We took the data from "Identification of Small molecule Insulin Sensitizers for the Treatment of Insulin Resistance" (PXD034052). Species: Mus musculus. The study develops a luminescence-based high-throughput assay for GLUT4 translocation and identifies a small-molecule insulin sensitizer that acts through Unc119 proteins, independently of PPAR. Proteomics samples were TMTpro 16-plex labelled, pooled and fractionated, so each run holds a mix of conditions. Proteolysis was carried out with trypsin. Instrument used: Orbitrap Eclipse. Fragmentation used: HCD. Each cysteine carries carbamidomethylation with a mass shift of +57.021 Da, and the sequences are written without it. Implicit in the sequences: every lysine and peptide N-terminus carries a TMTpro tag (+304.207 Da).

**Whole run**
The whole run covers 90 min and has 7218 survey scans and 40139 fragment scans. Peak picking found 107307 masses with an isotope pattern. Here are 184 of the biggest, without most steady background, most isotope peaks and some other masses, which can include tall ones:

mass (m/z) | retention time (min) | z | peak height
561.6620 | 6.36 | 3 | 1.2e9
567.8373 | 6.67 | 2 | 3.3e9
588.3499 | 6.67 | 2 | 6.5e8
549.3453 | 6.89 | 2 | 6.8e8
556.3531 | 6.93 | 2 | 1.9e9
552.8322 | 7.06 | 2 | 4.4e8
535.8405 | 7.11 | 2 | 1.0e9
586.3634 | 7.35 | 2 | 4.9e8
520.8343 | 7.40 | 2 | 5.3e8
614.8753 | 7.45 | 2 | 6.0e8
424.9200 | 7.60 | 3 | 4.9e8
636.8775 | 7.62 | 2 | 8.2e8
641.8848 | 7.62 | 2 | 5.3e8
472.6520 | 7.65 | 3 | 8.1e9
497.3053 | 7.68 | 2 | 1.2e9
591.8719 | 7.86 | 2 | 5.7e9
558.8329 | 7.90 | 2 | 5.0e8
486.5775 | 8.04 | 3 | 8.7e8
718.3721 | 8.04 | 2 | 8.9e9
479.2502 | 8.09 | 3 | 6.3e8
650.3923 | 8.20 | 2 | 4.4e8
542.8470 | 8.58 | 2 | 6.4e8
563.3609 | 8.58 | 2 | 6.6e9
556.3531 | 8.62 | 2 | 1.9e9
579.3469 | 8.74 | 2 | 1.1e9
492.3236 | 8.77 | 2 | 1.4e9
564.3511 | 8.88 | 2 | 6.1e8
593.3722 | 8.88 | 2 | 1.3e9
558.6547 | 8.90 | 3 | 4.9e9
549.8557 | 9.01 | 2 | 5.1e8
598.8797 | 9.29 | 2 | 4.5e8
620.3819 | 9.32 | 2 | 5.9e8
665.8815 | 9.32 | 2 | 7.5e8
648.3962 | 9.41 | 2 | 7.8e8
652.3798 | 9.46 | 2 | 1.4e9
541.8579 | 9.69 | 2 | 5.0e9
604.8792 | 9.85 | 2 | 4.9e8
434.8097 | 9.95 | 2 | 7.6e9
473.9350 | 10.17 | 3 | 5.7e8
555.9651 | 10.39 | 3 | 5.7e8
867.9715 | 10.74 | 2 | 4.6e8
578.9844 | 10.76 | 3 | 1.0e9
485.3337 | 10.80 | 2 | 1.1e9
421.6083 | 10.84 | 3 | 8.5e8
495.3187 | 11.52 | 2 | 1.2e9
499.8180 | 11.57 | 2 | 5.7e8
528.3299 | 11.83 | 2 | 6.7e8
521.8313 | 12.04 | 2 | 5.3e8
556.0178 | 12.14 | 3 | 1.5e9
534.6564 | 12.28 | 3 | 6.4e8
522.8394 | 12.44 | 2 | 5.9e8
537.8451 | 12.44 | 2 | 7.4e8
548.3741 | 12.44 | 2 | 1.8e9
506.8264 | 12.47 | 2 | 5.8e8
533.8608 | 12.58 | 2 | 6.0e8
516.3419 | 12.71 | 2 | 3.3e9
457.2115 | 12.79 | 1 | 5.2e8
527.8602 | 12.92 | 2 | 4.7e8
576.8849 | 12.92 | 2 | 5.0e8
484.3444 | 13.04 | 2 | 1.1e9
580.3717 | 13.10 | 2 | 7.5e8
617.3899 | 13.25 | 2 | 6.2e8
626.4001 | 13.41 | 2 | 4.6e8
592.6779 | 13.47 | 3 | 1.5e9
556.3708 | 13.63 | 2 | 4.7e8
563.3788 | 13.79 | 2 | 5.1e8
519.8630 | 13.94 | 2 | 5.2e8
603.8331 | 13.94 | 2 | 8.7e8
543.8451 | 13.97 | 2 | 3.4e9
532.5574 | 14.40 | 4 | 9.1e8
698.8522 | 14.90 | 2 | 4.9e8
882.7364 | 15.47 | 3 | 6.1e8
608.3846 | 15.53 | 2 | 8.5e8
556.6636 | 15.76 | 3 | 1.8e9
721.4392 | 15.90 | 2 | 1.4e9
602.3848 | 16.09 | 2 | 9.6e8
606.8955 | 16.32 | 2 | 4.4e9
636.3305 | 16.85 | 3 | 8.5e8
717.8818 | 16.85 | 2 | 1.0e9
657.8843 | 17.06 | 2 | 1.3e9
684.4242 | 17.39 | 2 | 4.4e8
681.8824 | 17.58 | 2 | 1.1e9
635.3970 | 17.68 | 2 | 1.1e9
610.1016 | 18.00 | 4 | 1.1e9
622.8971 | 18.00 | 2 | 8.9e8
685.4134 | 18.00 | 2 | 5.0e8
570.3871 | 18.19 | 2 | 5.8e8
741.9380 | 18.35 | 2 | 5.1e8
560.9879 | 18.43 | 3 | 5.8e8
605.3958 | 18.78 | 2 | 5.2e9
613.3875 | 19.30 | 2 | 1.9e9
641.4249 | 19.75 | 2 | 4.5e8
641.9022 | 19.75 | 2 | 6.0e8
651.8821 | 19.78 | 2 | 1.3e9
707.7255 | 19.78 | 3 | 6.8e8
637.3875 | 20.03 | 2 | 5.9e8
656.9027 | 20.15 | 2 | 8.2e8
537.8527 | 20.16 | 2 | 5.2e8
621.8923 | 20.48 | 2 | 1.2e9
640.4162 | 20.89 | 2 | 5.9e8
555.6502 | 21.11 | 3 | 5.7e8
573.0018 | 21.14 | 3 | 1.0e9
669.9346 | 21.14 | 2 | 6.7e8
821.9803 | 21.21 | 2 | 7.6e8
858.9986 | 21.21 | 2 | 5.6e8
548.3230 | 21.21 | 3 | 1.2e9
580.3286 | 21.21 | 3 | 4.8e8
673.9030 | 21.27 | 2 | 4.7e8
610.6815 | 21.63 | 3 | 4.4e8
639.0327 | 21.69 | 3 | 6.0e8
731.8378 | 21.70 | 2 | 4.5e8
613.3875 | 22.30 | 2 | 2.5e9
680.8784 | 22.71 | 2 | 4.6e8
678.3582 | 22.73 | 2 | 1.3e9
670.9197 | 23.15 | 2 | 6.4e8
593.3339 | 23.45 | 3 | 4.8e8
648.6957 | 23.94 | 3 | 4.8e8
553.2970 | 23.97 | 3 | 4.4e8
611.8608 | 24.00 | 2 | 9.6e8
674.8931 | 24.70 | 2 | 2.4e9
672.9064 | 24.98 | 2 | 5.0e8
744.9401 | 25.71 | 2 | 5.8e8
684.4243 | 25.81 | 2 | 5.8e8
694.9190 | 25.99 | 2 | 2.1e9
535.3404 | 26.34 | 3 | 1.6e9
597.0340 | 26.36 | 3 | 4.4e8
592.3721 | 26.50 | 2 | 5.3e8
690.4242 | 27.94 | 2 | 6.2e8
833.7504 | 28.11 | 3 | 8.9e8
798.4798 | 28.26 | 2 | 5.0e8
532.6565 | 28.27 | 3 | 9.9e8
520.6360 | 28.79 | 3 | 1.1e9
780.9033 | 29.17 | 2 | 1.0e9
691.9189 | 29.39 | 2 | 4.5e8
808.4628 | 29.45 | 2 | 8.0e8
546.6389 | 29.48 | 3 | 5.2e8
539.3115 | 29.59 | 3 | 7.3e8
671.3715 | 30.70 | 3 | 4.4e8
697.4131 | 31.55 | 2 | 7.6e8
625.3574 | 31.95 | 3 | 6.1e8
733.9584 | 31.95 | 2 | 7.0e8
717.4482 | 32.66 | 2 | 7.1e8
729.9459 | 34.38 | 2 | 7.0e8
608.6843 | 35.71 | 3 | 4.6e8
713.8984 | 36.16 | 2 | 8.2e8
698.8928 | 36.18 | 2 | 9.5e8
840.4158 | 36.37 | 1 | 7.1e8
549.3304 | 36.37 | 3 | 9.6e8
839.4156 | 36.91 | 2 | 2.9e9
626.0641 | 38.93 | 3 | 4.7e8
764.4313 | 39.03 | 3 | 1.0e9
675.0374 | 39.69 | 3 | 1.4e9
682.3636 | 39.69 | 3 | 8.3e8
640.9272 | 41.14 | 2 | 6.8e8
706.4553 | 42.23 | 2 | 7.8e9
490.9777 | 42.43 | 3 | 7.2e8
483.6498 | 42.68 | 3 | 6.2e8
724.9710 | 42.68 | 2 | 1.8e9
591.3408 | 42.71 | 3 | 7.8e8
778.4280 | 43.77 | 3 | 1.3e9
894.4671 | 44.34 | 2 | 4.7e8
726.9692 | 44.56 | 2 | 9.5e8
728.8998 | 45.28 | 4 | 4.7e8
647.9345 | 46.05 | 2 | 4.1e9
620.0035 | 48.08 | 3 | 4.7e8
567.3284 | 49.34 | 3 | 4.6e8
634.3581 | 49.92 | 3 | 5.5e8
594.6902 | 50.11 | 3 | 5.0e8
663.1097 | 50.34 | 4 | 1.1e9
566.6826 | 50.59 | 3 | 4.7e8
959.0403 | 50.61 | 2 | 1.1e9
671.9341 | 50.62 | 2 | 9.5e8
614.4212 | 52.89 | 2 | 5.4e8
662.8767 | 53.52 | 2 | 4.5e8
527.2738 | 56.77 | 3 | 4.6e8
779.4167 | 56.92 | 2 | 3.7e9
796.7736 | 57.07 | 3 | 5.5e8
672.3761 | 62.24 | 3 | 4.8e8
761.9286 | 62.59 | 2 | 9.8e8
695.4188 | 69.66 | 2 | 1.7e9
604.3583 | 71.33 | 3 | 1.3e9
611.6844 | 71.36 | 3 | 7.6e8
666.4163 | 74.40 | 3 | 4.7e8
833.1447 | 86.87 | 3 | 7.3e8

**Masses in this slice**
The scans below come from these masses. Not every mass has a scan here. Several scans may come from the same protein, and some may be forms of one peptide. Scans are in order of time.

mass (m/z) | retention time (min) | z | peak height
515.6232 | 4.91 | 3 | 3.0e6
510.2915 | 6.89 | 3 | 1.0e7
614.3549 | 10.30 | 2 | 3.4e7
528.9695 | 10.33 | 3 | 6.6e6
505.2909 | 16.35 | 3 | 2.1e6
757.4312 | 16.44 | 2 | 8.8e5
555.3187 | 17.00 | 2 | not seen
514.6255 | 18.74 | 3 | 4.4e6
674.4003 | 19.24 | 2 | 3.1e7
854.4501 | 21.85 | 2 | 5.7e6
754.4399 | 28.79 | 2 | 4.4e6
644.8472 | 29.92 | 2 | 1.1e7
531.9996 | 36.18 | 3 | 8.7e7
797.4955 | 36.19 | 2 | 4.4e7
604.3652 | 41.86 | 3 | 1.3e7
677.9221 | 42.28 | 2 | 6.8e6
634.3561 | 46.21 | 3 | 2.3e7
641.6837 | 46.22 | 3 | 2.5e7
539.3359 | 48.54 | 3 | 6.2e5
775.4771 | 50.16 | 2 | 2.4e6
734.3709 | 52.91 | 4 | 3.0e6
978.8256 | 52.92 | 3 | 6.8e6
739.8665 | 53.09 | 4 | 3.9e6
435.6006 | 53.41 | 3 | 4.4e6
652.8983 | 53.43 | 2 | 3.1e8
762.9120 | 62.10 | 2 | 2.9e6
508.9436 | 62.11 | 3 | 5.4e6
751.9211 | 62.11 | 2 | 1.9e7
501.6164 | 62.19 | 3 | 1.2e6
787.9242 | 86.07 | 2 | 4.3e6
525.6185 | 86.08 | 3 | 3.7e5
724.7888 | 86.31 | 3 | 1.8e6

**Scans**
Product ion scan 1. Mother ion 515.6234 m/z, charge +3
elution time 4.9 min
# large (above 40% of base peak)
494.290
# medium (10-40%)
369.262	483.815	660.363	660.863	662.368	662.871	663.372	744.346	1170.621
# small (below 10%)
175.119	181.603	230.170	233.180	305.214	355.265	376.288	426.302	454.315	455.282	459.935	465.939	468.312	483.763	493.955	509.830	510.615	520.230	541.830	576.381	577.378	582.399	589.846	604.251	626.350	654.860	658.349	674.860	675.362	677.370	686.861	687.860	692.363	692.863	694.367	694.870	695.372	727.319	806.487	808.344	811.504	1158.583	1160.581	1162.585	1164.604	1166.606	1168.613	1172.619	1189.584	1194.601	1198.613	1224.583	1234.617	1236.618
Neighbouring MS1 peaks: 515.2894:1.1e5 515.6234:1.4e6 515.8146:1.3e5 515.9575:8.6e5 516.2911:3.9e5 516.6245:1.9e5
Fragment assignments:
mz,ion
175.119,y1 +R
808.344,y6
369.262,b1++ +K
468.312,b3++ +PT
541.830,b4++ +M[Oxidation]
744.346,y6-CH4SO
494.290,parent-CH4SO+++
305.214,cleaved tag
Best candidate: KPTM[Oxidation]CQR
Reliability: 0.90
Protein: Protein disulfide isomerase Creld2 (Creld2, Q9CYA0)

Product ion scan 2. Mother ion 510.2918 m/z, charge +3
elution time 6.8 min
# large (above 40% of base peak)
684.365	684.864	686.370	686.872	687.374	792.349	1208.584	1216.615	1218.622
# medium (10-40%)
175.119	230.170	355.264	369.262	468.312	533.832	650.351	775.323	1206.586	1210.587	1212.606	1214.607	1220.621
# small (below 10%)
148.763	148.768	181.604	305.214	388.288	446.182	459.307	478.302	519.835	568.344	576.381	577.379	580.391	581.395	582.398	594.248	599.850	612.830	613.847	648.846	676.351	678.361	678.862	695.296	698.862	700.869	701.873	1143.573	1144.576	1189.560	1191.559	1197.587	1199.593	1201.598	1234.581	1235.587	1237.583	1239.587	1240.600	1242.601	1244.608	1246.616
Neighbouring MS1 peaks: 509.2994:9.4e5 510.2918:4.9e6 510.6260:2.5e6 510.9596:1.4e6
Relative to scan 1, this peptide measures about 15.99 Da lighter. Recurring here: that scan's b1++, b3++ and y1. Shifted by that mass, divided by the ion's charge: that scan's b4++ to 533.832, y6 to 792.349.
Fragment assignments:
mz,ion
175.119,y1 +R
594.248,y4 +MCQ
695.296,y5 +T
792.349,y6 +P
369.262,b1++ +K
468.312,b3++ +PT
533.832,b4++ +M
613.847,b5++ +C
446.182,y3-NH3
775.323,y6-NH3
459.307,b3-H2O++
305.214,cleaved tag
Best candidate: KPTMCQR
Reliability: 0.99
Protein: Protein disulfide isomerase Creld2 (Creld2, Q9CYA0)

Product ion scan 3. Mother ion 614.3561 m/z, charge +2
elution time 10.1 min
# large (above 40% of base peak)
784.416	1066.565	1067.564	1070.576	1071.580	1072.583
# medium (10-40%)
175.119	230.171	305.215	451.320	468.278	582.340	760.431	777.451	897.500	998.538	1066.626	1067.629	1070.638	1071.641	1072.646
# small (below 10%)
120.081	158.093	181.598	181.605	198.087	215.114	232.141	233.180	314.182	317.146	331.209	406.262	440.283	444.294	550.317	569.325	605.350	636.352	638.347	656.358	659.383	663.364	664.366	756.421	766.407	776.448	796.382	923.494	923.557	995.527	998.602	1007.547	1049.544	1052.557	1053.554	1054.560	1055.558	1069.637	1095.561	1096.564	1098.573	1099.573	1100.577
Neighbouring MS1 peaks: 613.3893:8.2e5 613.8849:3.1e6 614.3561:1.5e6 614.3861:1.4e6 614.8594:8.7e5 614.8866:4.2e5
Fragment assignments:
mz,ion
175.119,y1 +R
232.141,y2 +G
331.209,y3 +V
444.294,y4 +I
659.383,y6 +SQ
760.431,y7 +T
468.278,b1 +Y
569.325,b2 +T
656.358,b3 +S
784.416,b4 +Q
897.500,b5 +I
158.093,y1-NH3
215.114,y2-NH3
314.182,y3-NH3
638.347,b3-H2O
766.407,b4-H2O
440.283,a1
756.421,a4
605.350,parent-H2O++
305.215,cleaved tag
Best candidate: YTSQIVGR
Reliability: 0.99
Protein: COP9 signalosome complex subunit 3 (Cops3, O88543)

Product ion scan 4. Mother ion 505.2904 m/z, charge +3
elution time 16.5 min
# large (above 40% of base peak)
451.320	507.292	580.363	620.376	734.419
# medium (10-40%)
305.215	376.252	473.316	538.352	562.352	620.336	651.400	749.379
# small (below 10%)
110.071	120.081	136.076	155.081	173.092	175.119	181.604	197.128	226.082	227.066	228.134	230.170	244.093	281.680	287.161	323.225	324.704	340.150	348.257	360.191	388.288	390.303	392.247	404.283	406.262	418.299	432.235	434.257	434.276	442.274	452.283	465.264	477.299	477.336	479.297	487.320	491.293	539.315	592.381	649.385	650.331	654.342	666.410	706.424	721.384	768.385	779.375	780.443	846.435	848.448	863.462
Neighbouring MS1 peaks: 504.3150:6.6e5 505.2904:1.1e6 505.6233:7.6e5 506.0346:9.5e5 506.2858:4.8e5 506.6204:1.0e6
Fragment assignments:
mz,ion
451.320,y1 +K
580.363,y2 +E
651.400,y3 +A
780.443,y4 +E
376.252,b1 +A
507.292,b2 +M
620.376,b3 +L
734.419,b4 +N
863.462,b5 +E
562.352,y2-H2O
281.680,y2-H2O++
846.435,b5-NH3
348.257,a1
479.297,a2
592.381,a3
706.424,a4
226.082,int(NE-H2O)
228.134,int(LN)
244.093,int(NE)
305.215,cleaved tag
Best candidate: AMLNEAEK
Reliability: 0.99
Protein: Microtubule-actin cross-linking factor 1, isoforms 1/2/3/4 (Macf1, Q9QXZ0)

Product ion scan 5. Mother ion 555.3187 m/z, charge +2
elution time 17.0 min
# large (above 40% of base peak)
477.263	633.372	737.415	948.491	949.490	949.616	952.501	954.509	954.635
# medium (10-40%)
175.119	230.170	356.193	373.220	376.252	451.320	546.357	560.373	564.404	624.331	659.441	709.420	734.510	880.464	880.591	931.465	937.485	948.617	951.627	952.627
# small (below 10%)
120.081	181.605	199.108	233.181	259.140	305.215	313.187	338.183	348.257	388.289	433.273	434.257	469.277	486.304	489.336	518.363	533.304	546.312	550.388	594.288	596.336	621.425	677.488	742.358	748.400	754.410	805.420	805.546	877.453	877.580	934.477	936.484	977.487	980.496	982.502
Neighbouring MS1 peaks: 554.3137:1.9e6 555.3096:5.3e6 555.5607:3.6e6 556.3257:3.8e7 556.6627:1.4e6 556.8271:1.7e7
Fragment assignments:
mz,ion
175.119,y1 +R
373.220,y3 +PT
486.304,y4 +L
633.372,y5 +F
748.400,y6 +D
477.263,b2 +GD
624.331,b3 +F
737.415,b4 +L
259.140,y2-NH3
356.193,y3-NH3
469.277,y4-NH3
596.336,a3
709.420,a4
546.312,parent-H2O++
120.081,immonium F
305.215,cleaved tag
Best candidate: GDFLPTR
Reliability: 0.98
Protein: 26S proteasome non-ATPase regulatory subunit 4 (Psmd4, O35226)

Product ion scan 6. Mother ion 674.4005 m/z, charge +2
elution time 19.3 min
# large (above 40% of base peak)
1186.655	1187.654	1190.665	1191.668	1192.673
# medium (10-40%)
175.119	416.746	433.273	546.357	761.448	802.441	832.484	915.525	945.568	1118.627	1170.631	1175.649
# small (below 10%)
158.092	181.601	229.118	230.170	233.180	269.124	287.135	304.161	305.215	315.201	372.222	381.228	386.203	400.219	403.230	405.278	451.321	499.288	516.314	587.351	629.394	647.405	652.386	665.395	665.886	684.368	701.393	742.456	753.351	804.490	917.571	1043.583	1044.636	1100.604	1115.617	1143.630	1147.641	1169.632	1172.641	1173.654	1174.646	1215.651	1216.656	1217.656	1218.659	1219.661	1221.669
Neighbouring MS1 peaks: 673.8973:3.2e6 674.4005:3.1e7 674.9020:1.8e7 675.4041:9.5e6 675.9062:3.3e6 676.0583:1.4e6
Fragment assignments:
mz,ion
175.119,y1 +R
304.161,y2 +E
403.230,y3 +V
516.314,y4 +L
587.351,y5 +A
701.393,y6 +N
802.441,y7 +T
915.525,y8 +L
433.273,b1 +Q
546.357,b2 +L
647.405,b3 +T
761.448,b4 +N
832.484,b5 +A
945.568,b6 +L
1044.636,b7 +V
158.092,y1-NH3
287.135,y2-NH3
386.203,y3-NH3
499.288,y4-NH3
684.368,y6-NH3
629.394,b3-H2O
405.278,a1
804.490,a5
917.571,a6
665.395,parent-H2O++
665.886,parent-NH3++
400.219,int(LTNA)
305.215,cleaved tag
Best candidate: QLTNALVER
Reliability: 0.99
Protein: COP9 signalosome complex subunit 3 (Cops3, O88543)

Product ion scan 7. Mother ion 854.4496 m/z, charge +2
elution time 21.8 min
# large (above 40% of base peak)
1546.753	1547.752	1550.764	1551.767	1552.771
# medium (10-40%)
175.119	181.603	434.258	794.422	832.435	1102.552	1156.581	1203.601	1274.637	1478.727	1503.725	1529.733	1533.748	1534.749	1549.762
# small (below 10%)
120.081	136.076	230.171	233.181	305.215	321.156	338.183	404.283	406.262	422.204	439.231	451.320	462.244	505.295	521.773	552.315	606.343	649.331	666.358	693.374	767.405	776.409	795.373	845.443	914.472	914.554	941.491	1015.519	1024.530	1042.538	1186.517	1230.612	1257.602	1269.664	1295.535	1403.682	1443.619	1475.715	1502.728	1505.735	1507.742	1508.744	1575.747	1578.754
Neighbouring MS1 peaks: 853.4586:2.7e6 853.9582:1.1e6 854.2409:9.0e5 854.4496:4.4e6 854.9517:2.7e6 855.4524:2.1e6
Fragment assignments:
mz,ion
175.119,y1 +R
338.183,y2 +Y
439.231,y3 +T
552.315,y4 +I
666.358,y5 +N
767.405,y6 +T
914.472,y7 +F
1015.519,y8 +T
1102.552,y9 +S
1203.601,y10 +T
1274.637,y11 +A
434.258,b1 +E
505.295,b2 +A
606.343,b3 +T
693.374,b4 +S
794.422,b5 +T
941.491,b6 +F
1042.538,b7 +T
1156.581,b8 +N
1269.664,b9 +I
321.156,y2-NH3
422.204,y3-NH3
649.331,y5-NH3
1257.602,y11-NH3
776.409,b5-H2O
1024.530,b7-H2O
406.262,a1
845.443,parent-H2O++
120.081,immonium F
136.076,immonium Y
305.215,cleaved tag
Best candidate: EATSTFTNITYR
Reliability: 0.99
Protein: Integrin beta-3 (Itgb3, O54890)

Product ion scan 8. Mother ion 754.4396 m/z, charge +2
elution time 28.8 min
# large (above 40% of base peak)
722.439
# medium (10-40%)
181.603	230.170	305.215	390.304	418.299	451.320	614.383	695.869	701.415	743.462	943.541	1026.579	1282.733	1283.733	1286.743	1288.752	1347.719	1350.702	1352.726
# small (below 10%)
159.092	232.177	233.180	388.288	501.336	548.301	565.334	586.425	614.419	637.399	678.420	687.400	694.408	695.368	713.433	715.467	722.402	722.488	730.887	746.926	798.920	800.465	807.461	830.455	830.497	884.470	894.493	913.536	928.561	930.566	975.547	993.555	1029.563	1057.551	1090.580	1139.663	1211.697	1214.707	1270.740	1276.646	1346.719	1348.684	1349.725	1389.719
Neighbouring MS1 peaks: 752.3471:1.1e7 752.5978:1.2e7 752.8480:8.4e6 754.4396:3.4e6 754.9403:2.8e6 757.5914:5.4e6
Fragment assignments:
mz,ion
451.320,y1 +K
614.383,y2 +Y
701.415,y3 +S
830.455,y4 +E
943.541,y5 +L
1090.580,y6 +M[Oxidation]
418.299,b1 +I
565.334,b2 +M[Oxidation]
678.420,b3 +L
807.461,b4 +E
894.493,b5 +S
1057.551,b6 +Y
1026.579,y6-CH4SO
501.336,b2-CH4SO
614.419,b3-CH4SO
743.462,b4-CH4SO
830.497,b5-CH4SO
993.555,b6-CH4SO
390.304,a1
1029.563,a6
722.439,parent-CH4SO++
305.215,cleaved tag
Best candidate: IM[Oxidation]LESYK
Reliability: 0.99
Protein: COP9 signalosome complex subunit 3 (Cops3, O88543)

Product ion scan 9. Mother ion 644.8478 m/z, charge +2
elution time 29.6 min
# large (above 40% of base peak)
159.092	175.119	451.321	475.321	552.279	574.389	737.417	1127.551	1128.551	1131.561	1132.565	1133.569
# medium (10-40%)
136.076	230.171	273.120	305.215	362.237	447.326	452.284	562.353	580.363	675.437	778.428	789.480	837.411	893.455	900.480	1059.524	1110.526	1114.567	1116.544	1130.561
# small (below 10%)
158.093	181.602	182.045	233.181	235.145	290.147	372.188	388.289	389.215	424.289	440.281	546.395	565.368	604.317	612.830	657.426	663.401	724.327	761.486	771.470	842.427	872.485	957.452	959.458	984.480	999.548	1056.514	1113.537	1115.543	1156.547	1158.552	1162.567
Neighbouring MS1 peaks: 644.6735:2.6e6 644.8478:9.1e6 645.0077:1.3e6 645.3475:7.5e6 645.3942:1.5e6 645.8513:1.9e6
Fragment assignments:
mz,ion
175.119,y1 +R
290.147,y2 +D
389.215,y3 +V
552.279,y4 +Y
724.327,y6 +GD
837.411,y7 +L
452.284,b1 +F
565.368,b2 +L
737.417,b4 +GD
900.480,b5 +Y
999.548,b6 +V
1114.567,b7 +D
158.093,y1-NH3
273.120,y2-NH3
372.188,y3-NH3
424.289,a1
872.485,a5
136.076,immonium Y
305.215,cleaved tag
Best candidate: FLGDYVDR
Reliability: 0.99
Protein: Serine/threonine-protein phosphatase PP1-alpha catalytic subunit (Ppp1ca, P62137) (or a close relative)

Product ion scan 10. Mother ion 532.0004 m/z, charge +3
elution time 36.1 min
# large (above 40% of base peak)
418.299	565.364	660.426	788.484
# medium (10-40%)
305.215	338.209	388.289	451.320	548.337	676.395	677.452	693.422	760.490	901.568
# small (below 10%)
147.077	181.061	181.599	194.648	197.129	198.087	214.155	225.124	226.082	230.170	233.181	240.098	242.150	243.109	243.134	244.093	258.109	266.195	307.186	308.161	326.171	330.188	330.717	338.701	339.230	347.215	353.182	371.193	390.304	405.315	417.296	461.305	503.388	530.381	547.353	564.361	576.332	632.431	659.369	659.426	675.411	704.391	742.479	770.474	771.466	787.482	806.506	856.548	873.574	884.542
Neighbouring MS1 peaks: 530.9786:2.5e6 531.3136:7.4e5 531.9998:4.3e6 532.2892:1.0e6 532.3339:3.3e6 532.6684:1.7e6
Fragment assignments:
mz,ion
451.320,y1 +K
565.364,y3 +GG
693.422,y4 +Q
347.215,y4++
806.506,y5 +L
418.299,b1 +L
660.426,b3 +IE
788.484,b4 +Q
901.568,b5 +L
547.353,y3-H2O
548.337,y3-NH3
675.411,y4-H2O
676.395,y4-NH3
338.701,y4-NH3++
770.474,b4-H2O
884.542,b5-NH3
390.304,a1
503.388,a2
632.431,a3
760.490,a4
873.574,a5
214.155,int(QL-CO)
225.124,int(IE-H2O)
240.098,int(EQ-H2O)
242.150,int(QL)
243.109,int(QGG)
243.134,int(IE)
258.109,int(EQ)
353.182,int(IEQ-H2O)
371.193,int(IEQ)
305.215,cleaved tag
Best candidate: LIEQLQGGK
Reliability: 0.75

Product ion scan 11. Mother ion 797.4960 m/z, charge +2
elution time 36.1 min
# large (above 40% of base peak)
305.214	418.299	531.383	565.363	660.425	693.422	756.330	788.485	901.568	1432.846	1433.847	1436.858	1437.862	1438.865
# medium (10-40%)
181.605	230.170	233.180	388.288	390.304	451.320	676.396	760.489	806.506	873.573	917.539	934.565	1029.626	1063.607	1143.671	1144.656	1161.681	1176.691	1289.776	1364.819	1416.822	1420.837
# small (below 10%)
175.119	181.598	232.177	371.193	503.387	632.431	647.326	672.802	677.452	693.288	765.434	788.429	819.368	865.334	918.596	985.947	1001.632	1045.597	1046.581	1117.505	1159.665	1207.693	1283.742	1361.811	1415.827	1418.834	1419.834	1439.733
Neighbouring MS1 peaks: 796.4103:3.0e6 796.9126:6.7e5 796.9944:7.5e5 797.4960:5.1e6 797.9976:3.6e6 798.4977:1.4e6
Fragment assignments:
mz,ion
451.320,y1 +K
565.363,y3 +GG
693.422,y4 +Q
806.506,y5 +L
934.565,y6 +Q
1063.607,y7 +E
1176.691,y8 +I
418.299,b1 +L
531.383,b2 +I
660.425,b3 +E
788.485,b4 +Q
901.568,b5 +L
1029.626,b6 +Q
1143.671,b8 +GG
676.396,y4-NH3
917.539,y6-NH3
1045.597,y7-H2O
1046.581,y7-NH3
1159.665,y8-NH3
390.304,a1
503.387,a2
632.431,a3
760.489,a4
873.573,a5
1001.632,a6
371.193,int(IEQ)
305.214,cleaved tag
Best candidate: LIEQLQGGK
Reliability: 0.70
Not ruled out: LIEQLGQGK, probability 0.05

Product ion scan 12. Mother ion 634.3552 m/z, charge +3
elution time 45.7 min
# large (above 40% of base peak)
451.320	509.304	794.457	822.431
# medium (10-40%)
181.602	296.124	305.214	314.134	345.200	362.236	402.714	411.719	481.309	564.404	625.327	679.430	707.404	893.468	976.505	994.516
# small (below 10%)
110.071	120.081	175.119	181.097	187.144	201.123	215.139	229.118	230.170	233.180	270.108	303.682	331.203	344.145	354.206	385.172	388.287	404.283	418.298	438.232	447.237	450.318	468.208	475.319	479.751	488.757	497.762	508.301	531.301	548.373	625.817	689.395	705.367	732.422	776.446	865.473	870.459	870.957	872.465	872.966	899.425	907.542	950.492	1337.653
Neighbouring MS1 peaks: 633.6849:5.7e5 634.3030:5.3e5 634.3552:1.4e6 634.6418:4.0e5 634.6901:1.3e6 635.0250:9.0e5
Fragment assignments:
mz,ion
451.320,y1 +K
564.404,y2 +I
679.430,y3 +D
794.457,y4 +D
907.542,y5 +L
362.236,b1 +G
509.304,b2 +F
707.404,b4 +PT
822.431,b5 +D
893.468,b6 +A
994.516,b7 +T
1337.653,b10 +LDD
776.446,y4-H2O
689.395,b4-H2O
976.505,b7-H2O
481.309,a2
865.473,a6
187.144,int(TL-CO)
201.123,int(LD-CO)
215.139,int(TL)
229.118,int(LD)
296.124,int(PTD-H2O)
314.134,int(PTD)
344.145,int(LDD)
385.172,int(PTDA)
120.081,immonium F
305.214,cleaved tag
Best candidate: GFPTDATLDDIK
Reliability: 0.99
Protein: Lupus La protein homolog (Ssb, P32067)

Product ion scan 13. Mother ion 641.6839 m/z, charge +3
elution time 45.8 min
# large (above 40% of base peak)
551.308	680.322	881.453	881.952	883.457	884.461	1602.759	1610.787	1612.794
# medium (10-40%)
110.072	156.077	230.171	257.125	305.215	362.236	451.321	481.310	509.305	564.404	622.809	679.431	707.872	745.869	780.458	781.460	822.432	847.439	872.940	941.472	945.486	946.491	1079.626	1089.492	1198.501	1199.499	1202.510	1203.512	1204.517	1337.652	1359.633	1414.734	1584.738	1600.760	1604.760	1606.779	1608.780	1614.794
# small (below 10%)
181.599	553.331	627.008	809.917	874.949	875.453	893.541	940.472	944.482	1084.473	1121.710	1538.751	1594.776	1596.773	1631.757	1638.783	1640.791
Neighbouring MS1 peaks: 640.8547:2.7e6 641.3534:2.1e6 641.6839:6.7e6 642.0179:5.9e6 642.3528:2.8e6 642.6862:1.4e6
Relative to scan 12, the neutral mass is about 21.99 Da heavier. The peaks in common include that scan's b1, b2, b5, y1, y2 and y3. Moved by the same mass: that scan's b10 to 1359.633.
Fragment assignments:
mz,ion
451.321,y1 +K
564.404,y2 +I
679.431,y3 +D
551.308,y7++
1414.734,y10 +PTD
707.872,y10++
362.236,b1 +G
509.305,b2 +F
822.432,b5 +PTD
1359.633,b10
875.453,b6-H2O
481.310,a2
305.215,cleaved tag
Best candidate: GFPTDATLDDIK + a sodium ion in place of a proton (+21.982 Da) (site open)
Reliability: 0.90
Protein: Lupus La protein homolog (Ssb, P32067)

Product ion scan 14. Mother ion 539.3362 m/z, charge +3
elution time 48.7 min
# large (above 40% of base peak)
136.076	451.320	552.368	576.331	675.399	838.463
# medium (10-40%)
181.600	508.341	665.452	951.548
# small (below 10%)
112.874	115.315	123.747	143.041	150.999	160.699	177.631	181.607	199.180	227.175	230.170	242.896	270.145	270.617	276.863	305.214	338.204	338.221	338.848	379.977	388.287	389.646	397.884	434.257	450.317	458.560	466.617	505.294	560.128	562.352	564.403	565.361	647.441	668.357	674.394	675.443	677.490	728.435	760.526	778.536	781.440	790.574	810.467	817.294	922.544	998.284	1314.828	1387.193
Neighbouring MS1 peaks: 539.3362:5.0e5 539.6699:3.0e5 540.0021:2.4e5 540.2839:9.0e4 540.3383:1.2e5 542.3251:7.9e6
Fragment assignments:
mz,ion
451.320,y1 +K
552.368,y2 +T
665.452,y3 +L
778.536,y4 +L
434.257,b1 +E
505.294,b2 +A
576.331,b3 +A
675.399,b4 +V
838.463,b5 +Y
951.548,b6 +L
647.441,y3-H2O
760.526,y4-H2O
810.467,a5
199.180,int(LL-CO)
227.175,int(LL)
136.076,immonium Y
305.214,cleaved tag
Best candidate: EAAVYLLTK
Reliability: 0.99
Protein: Microtubule-actin cross-linking factor 1, isoforms 1/2/3/4 (Macf1, Q9QXZ0)

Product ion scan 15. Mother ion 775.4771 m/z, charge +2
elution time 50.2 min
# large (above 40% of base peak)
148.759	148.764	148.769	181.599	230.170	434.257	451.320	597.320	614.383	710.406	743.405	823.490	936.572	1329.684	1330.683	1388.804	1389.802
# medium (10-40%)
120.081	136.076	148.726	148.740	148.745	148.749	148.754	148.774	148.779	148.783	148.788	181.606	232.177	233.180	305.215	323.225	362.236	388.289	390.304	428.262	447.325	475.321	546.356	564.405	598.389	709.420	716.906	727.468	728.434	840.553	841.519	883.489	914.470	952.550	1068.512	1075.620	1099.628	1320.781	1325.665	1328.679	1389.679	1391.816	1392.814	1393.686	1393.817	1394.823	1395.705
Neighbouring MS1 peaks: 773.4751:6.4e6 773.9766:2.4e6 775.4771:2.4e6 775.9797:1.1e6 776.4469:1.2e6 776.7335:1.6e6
Fragment assignments:
mz,ion
451.320,y1 +K
614.383,y2 +Y
727.468,y3 +L
840.553,y4 +L
434.257,b1 +E
597.320,b2 +Y
710.406,b3 +I
823.490,b4 +L
936.572,b5 +L
1099.628,b6 +Y
136.076,immonium Y
305.215,cleaved tag
Best candidate: EYILLYK
Reliability: 0.99
Protein: Mammalian ependymin-related protein 1 (Epdr1, Q99M71)

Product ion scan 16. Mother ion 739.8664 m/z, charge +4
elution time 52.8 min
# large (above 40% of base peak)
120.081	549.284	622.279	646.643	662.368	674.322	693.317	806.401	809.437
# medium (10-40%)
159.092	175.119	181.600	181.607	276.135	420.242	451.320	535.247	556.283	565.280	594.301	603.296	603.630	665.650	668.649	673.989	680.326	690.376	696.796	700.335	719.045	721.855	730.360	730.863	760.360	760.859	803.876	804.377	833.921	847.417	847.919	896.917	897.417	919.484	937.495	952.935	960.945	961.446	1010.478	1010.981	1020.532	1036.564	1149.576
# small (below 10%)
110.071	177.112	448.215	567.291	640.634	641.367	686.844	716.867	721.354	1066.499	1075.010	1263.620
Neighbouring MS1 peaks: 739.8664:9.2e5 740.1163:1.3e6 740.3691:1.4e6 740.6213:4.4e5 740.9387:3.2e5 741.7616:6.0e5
Fragment assignments: none made
Best candidate: unidentified

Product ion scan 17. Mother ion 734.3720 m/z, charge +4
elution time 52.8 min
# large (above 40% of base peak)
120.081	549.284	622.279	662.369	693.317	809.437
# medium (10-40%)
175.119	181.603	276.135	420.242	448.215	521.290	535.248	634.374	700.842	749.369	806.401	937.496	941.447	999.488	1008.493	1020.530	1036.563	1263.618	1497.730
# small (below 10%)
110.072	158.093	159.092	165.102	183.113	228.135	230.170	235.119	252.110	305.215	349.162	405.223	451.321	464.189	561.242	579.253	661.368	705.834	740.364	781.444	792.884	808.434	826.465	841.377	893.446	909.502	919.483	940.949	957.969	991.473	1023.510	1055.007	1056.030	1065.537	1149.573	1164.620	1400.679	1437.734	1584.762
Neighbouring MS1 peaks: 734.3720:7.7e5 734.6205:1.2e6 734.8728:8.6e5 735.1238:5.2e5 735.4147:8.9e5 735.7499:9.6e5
Fragment assignments:
mz,ion
175.119,y1 +R
448.215,y4 +GTD
535.248,y5 +S
622.279,y6 +S
693.317,y7 +A
806.401,y8 +L
919.483,y9 +I
1020.530,y10 +T
1149.573,y11 +E
1263.618,y12 +N
1400.679,y13 +H
700.842,y13++
1497.730,y14 +P
749.369,y14++
1584.762,y15 +S
792.884,y15++
999.488,y18++ +VQW
420.242,b1 +D
549.284,b2 +E
662.369,b3 +I
809.437,b4 +F
937.496,b5 +Q
1036.563,b6 +V
1164.620,b7 +Q
1437.734,b9 +WS
893.446,b12++ +PHN
957.969,b13++ +E
1008.493,b14++ +T
158.093,y1-NH3
740.364,y14-H2O++
940.949,y17-H2O++
941.447,y17-NH3++
1055.007,y19-NH3++
1056.030,b15-H2O++
521.290,a2
634.374,a3
781.444,a4
909.502,a5
228.135,int(QV)
235.119,int(PH)
252.110,int(HN)
276.135,int(FQ)
349.162,int(PHN)
579.253,int(PHNET)
110.072,immonium H
120.081,immonium F
159.092,immonium W
305.215,cleaved tag
Best candidate: DEIFQVQWSPHNETILASSGTDR
Reliability: 0.99
Protein: Histone-binding protein RBBP4 (Rbbp4, Q60972)

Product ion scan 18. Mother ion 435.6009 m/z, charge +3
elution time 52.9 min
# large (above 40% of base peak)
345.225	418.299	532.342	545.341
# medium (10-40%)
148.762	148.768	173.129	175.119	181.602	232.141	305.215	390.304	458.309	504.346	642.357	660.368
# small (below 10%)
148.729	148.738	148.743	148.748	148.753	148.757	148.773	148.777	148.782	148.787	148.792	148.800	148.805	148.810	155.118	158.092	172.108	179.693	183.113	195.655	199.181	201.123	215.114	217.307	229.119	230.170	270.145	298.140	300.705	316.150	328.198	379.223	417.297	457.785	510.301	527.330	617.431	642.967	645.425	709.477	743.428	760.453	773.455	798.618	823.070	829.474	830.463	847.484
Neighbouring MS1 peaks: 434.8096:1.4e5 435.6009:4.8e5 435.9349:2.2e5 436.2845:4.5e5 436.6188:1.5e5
Fragment assignments:
mz,ion
175.119,y1 +R
232.141,y2 +G
345.225,y3 +I
458.309,y4 +I
545.341,y5 +S
660.368,y6 +D
773.455,y7 +L
418.299,b1 +L
532.342,b2 +N
645.425,b3 +L
760.453,b4 +D
847.484,b5 +S
158.092,y1-NH3
215.114,y2-NH3
328.198,y3-NH3
527.330,y5-H2O
642.357,y6-H2O
743.428,b4-NH3
829.474,b5-H2O
830.463,b5-NH3
390.304,a1
504.346,a2
617.431,a3
173.129,int(SI-CO)
183.113,int(SI-H2O)
201.123,int(SI)
229.119,int(LD)
298.140,int(LDS-H2O)
316.150,int(LDS)
305.215,cleaved tag
Best candidate: LNLDSIIGR
Reliability: 0.99
Protein: Serine/threonine-protein phosphatase PP1-alpha catalytic subunit (Ppp1ca, P62137)

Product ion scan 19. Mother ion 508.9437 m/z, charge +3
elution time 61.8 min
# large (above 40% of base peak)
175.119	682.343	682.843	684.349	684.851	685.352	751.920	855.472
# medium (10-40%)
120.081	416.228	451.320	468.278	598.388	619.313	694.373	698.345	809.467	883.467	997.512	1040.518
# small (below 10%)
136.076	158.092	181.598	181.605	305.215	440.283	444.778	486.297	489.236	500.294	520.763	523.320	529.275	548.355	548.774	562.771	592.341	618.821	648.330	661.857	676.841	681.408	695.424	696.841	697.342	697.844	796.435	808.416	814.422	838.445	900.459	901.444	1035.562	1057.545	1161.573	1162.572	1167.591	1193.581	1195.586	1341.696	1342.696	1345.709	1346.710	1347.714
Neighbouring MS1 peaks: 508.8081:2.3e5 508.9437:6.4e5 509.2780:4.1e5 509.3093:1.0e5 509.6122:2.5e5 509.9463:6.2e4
Fragment assignments:
mz,ion
175.119,y1 +R
548.355,y4 +FLL
695.424,y5 +F
809.467,y6 +N
1057.545,y8 +PE[Cation:Na]
529.275,y8++
468.278,b1 +Y
158.092,y1-NH3
1040.518,y8-NH3
520.763,y8-NH3++
698.345,b3-H2O
440.283,a1
120.081,immonium F
136.076,immonium Y
305.215,cleaved tag
Best candidate: YPENFFLLR, carrying a sodium ion in place of a proton (+21.982 Da) at an undetermined site
Reliability: 0.90
Protein: Serine/threonine-protein phosphatase PP1-alpha catalytic subunit (Ppp1ca, P62137) (or a close relative)

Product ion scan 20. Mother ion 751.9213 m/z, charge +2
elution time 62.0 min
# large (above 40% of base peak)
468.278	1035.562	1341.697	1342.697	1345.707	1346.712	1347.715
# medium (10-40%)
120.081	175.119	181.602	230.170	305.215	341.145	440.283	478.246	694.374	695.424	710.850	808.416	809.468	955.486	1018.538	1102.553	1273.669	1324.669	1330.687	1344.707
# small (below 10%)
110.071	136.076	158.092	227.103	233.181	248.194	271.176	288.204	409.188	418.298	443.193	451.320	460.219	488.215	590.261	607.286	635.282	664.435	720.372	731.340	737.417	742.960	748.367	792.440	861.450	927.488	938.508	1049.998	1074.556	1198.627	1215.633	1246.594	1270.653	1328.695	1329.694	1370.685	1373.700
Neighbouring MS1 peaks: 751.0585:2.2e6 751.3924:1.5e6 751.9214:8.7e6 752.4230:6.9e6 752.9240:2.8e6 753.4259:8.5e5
Compared with scan 19, this peptide measures about 21.98 Da lighter. Recurring here: scan 19's b1, y1, y5 and y6. Moved by the same mass: scan 19's y8 to 1035.562.
Fragment assignments:
mz,ion
175.119,y1 +R
288.204,y2 +L
695.424,y5 +FFL
809.468,y6 +N
938.508,y7 +E
1035.562,y8 +P
468.278,b1 +Y
694.374,b3 +PE
808.416,b4 +N
955.486,b5 +F
1102.553,b6 +F
1215.633,b7 +L
158.092,y1-NH3
271.176,y2-NH3
792.440,y6-NH3
1018.538,y8-NH3
440.283,a1
927.488,a5
1074.556,a6
341.145,int(PEN)
409.188,int(NFF)
488.215,int(PENF)
635.282,int(PENFF)
748.367,int(PENFFL)
120.081,immonium F
136.076,immonium Y
305.215,cleaved tag
Best candidate: YPENFFLLR
Reliability: 0.99
Protein: Serine/threonine-protein phosphatase PP1-alpha catalytic subunit (Ppp1ca, P62137) (or a close relative)

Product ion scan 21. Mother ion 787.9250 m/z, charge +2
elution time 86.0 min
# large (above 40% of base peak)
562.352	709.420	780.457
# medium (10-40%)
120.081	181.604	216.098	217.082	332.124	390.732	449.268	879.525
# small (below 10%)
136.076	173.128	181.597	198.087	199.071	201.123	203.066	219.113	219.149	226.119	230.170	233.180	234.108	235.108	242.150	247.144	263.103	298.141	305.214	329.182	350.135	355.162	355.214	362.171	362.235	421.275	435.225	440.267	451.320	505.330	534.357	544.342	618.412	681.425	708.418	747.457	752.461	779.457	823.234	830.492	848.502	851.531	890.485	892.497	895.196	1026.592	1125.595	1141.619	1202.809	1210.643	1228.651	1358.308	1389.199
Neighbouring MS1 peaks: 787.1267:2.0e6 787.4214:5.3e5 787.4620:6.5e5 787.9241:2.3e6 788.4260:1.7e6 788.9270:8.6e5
Fragment assignments:
mz,ion
234.108,y2 +QS
362.235,b1 +G
449.268,b2 +S
562.352,b3 +I
709.420,b4 +F
780.457,b5 +A
879.525,b6 +V
1026.592,b7 +F
1141.619,b8 +D
1228.651,b9 +S
216.098,y2-H2O
217.082,y2-NH3
329.182,y3-H2O
544.342,b3-H2O
1210.643,b9-H2O
421.275,a2
534.357,a3
681.425,a4
752.461,a5
851.531,a6
173.128,int(SI-CO)
201.123,int(SI)
203.066,int(DS)
219.113,int(FA)
219.149,int(VF-CO)
235.108,int(FD-CO)
242.150,int(IQ)
247.144,int(VF)
263.103,int(FD)
332.124,int(FDS-H2O)
350.135,int(FDS)
362.171,int(VFD)
120.081,immonium F
305.214,cleaved tag
Best candidate: GSIFAVFDSIQS
Reliability: 0.99
Protein: Lupus La protein homolog (Ssb, P32067)

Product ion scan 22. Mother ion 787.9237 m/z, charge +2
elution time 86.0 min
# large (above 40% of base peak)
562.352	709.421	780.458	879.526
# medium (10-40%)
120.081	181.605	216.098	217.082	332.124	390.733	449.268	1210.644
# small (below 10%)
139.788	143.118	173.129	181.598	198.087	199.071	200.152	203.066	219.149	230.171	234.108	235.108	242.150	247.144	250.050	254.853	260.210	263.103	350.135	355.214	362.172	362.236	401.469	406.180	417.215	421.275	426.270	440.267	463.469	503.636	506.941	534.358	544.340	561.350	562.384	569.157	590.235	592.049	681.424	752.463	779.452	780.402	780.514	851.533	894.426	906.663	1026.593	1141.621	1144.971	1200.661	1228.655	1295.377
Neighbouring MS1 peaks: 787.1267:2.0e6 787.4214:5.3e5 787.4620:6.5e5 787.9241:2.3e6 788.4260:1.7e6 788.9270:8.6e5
Same precursor as scan 21 and at about the same time. Recurring here: scan 21's b3, b4, b5, b6, b7, b8, b9 and y2.
Fragment assignments:
mz,ion
234.108,y2 +QS
362.236,b1 +G
449.268,b2 +S
562.352,b3 +I
709.421,b4 +F
780.458,b5 +A
879.526,b6 +V
1026.593,b7 +F
1141.621,b8 +D
1228.655,b9 +S
216.098,y2-H2O
217.082,y2-NH3
544.340,b3-H2O
1210.644,b9-H2O
421.275,a2
534.358,a3
681.424,a4
752.463,a5
851.533,a6
1200.661,a9
203.066,int(DS)
219.149,int(VF-CO)
235.108,int(FD-CO)
242.150,int(IQ)
247.144,int(VF)
263.103,int(FD)
332.124,int(FDS-H2O)
350.135,int(FDS)
362.172,int(VFD)
120.081,immonium F
Best candidate: GSIFAVFDSIQS
Reliability: 0.99
Protein: Lupus La protein homolog (Ssb, P32067)

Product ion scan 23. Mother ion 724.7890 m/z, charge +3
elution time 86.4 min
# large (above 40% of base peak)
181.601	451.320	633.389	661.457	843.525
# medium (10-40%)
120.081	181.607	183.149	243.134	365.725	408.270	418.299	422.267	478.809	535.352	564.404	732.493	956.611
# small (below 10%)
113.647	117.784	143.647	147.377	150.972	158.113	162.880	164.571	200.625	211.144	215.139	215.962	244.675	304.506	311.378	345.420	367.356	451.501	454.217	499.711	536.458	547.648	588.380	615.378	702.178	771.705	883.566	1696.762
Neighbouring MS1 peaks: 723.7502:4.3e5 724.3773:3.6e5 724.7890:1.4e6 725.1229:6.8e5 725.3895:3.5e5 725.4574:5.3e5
Fragment assignments:
mz,ion
451.320,y1 +K
564.404,y2 +L
661.457,y3 +P
732.493,y4 +A
418.299,b1 +L
633.389,b3 +SQ
843.525,b5 +PI
956.611,b6 +L
422.267,y5-H2O++
478.809,y6-H2O++
615.378,b3-H2O
183.149,int(PI-CO)
211.144,int(PI)
215.139,int(LE-CO)
243.134,int(LE)
Best candidate: LSQPILLELEAPLK
Reliability: 0.99
Protein: Serine/threonine-protein phosphatase PP1-alpha catalytic subunit (Ppp1ca, P62137) (or a close relative)

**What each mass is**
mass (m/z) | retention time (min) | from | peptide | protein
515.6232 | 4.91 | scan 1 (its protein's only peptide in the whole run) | KPTM[Oxidation]CQR | Creld2 (rests on one peptide)
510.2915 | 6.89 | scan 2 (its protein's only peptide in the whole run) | KPTMCQR | Creld2 (rests on one peptide)
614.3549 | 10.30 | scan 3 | YTSQIVGR | Cops3
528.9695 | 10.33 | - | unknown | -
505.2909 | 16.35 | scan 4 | AMLNEAEK | Macf1
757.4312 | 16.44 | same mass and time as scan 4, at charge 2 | AMLNEAEK | Macf1
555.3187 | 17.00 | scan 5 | GDFLPTR | Psmd4
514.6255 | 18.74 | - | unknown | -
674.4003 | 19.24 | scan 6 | QLTNALVER | Cops3
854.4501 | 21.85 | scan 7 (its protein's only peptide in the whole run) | EATSTFTNITYR | Itgb3 (rests on one peptide)
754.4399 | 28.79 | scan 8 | IM[Oxidation]LESYK | Cops3
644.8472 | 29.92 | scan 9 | FLGDYVDR | Ppp1ca (or a close relative)
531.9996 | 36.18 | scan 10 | LIEQLQGGK (uncertain) | -
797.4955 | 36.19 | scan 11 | LIEQLQGGK (uncertain) | -
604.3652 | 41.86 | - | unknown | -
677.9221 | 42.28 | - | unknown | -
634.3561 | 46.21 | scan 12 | GFPTDATLDDIK | Ssb
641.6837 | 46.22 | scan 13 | GFPTDATLDDIK with a sodium ion in place of a proton (+21.982 Da) (unlocalised) | Ssb
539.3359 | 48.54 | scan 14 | EAAVYLLTK | Macf1
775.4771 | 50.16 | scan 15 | EYILLYK | Epdr1
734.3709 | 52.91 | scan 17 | DEIFQVQWSPHNETILASSGTDR | Rbbp4
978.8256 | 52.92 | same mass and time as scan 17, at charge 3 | DEIFQVQWSPHNETILASSGTDR | Rbbp4
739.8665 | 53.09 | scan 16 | unknown | -
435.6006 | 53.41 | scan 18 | LNLDSIIGR | Ppp1ca
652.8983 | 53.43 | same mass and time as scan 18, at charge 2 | LNLDSIIGR | Ppp1ca
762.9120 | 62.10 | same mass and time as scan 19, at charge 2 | YPENFFLLR, carrying a sodium ion in place of a proton (+21.982 Da) at an undetermined site | Ppp1ca (or a close relative)
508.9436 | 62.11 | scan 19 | YPENFFLLR with a sodium ion in place of a proton (+21.982 Da) (unlocalised) | Ppp1ca (or a close relative)
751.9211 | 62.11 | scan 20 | YPENFFLLR | Ppp1ca (or a close relative)
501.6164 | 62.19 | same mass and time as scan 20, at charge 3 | YPENFFLLR | Ppp1ca (or a close relative)
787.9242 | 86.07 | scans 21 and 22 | GSIFAVFDSIQS | Ssb
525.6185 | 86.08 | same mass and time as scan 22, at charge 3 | GSIFAVFDSIQS | Ssb
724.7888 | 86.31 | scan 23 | LSQPILLELEAPLK | Ppp1ca (or a close relative)

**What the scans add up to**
- Scans 3, 6 and 8: 3 peptides of COP9 signalosome complex subunit 3 (Cops3, O88543). These scans cover residues 106-114, 219-225 and 244-251 of its 423 residues.
- Scans 4 and 14: 2 peptides of Microtubule-actin cross-linking factor 1, isoforms 1/2/3/4 (Macf1, Q9QXZ0). These scans cover residues 2482-2490 and 4911-4918 of its 7354 residues.
- Scans 9, 18, 19, 20 and 23: 4 peptides of Serine/threonine-protein phosphatase PP1-alpha catalytic subunit (Ppp1ca, P62137). These scans cover residues 7-15, 47-60, 89-96 and 114-122 of its 330 residues. 3 of the peptides could also come from a close relative.
- Scans 12, 13, 21 and 22: 2 peptides of Lupus La protein homolog (Ssb, P32067). These scans cover residues 117-128 and 152-163 of its 415 residues.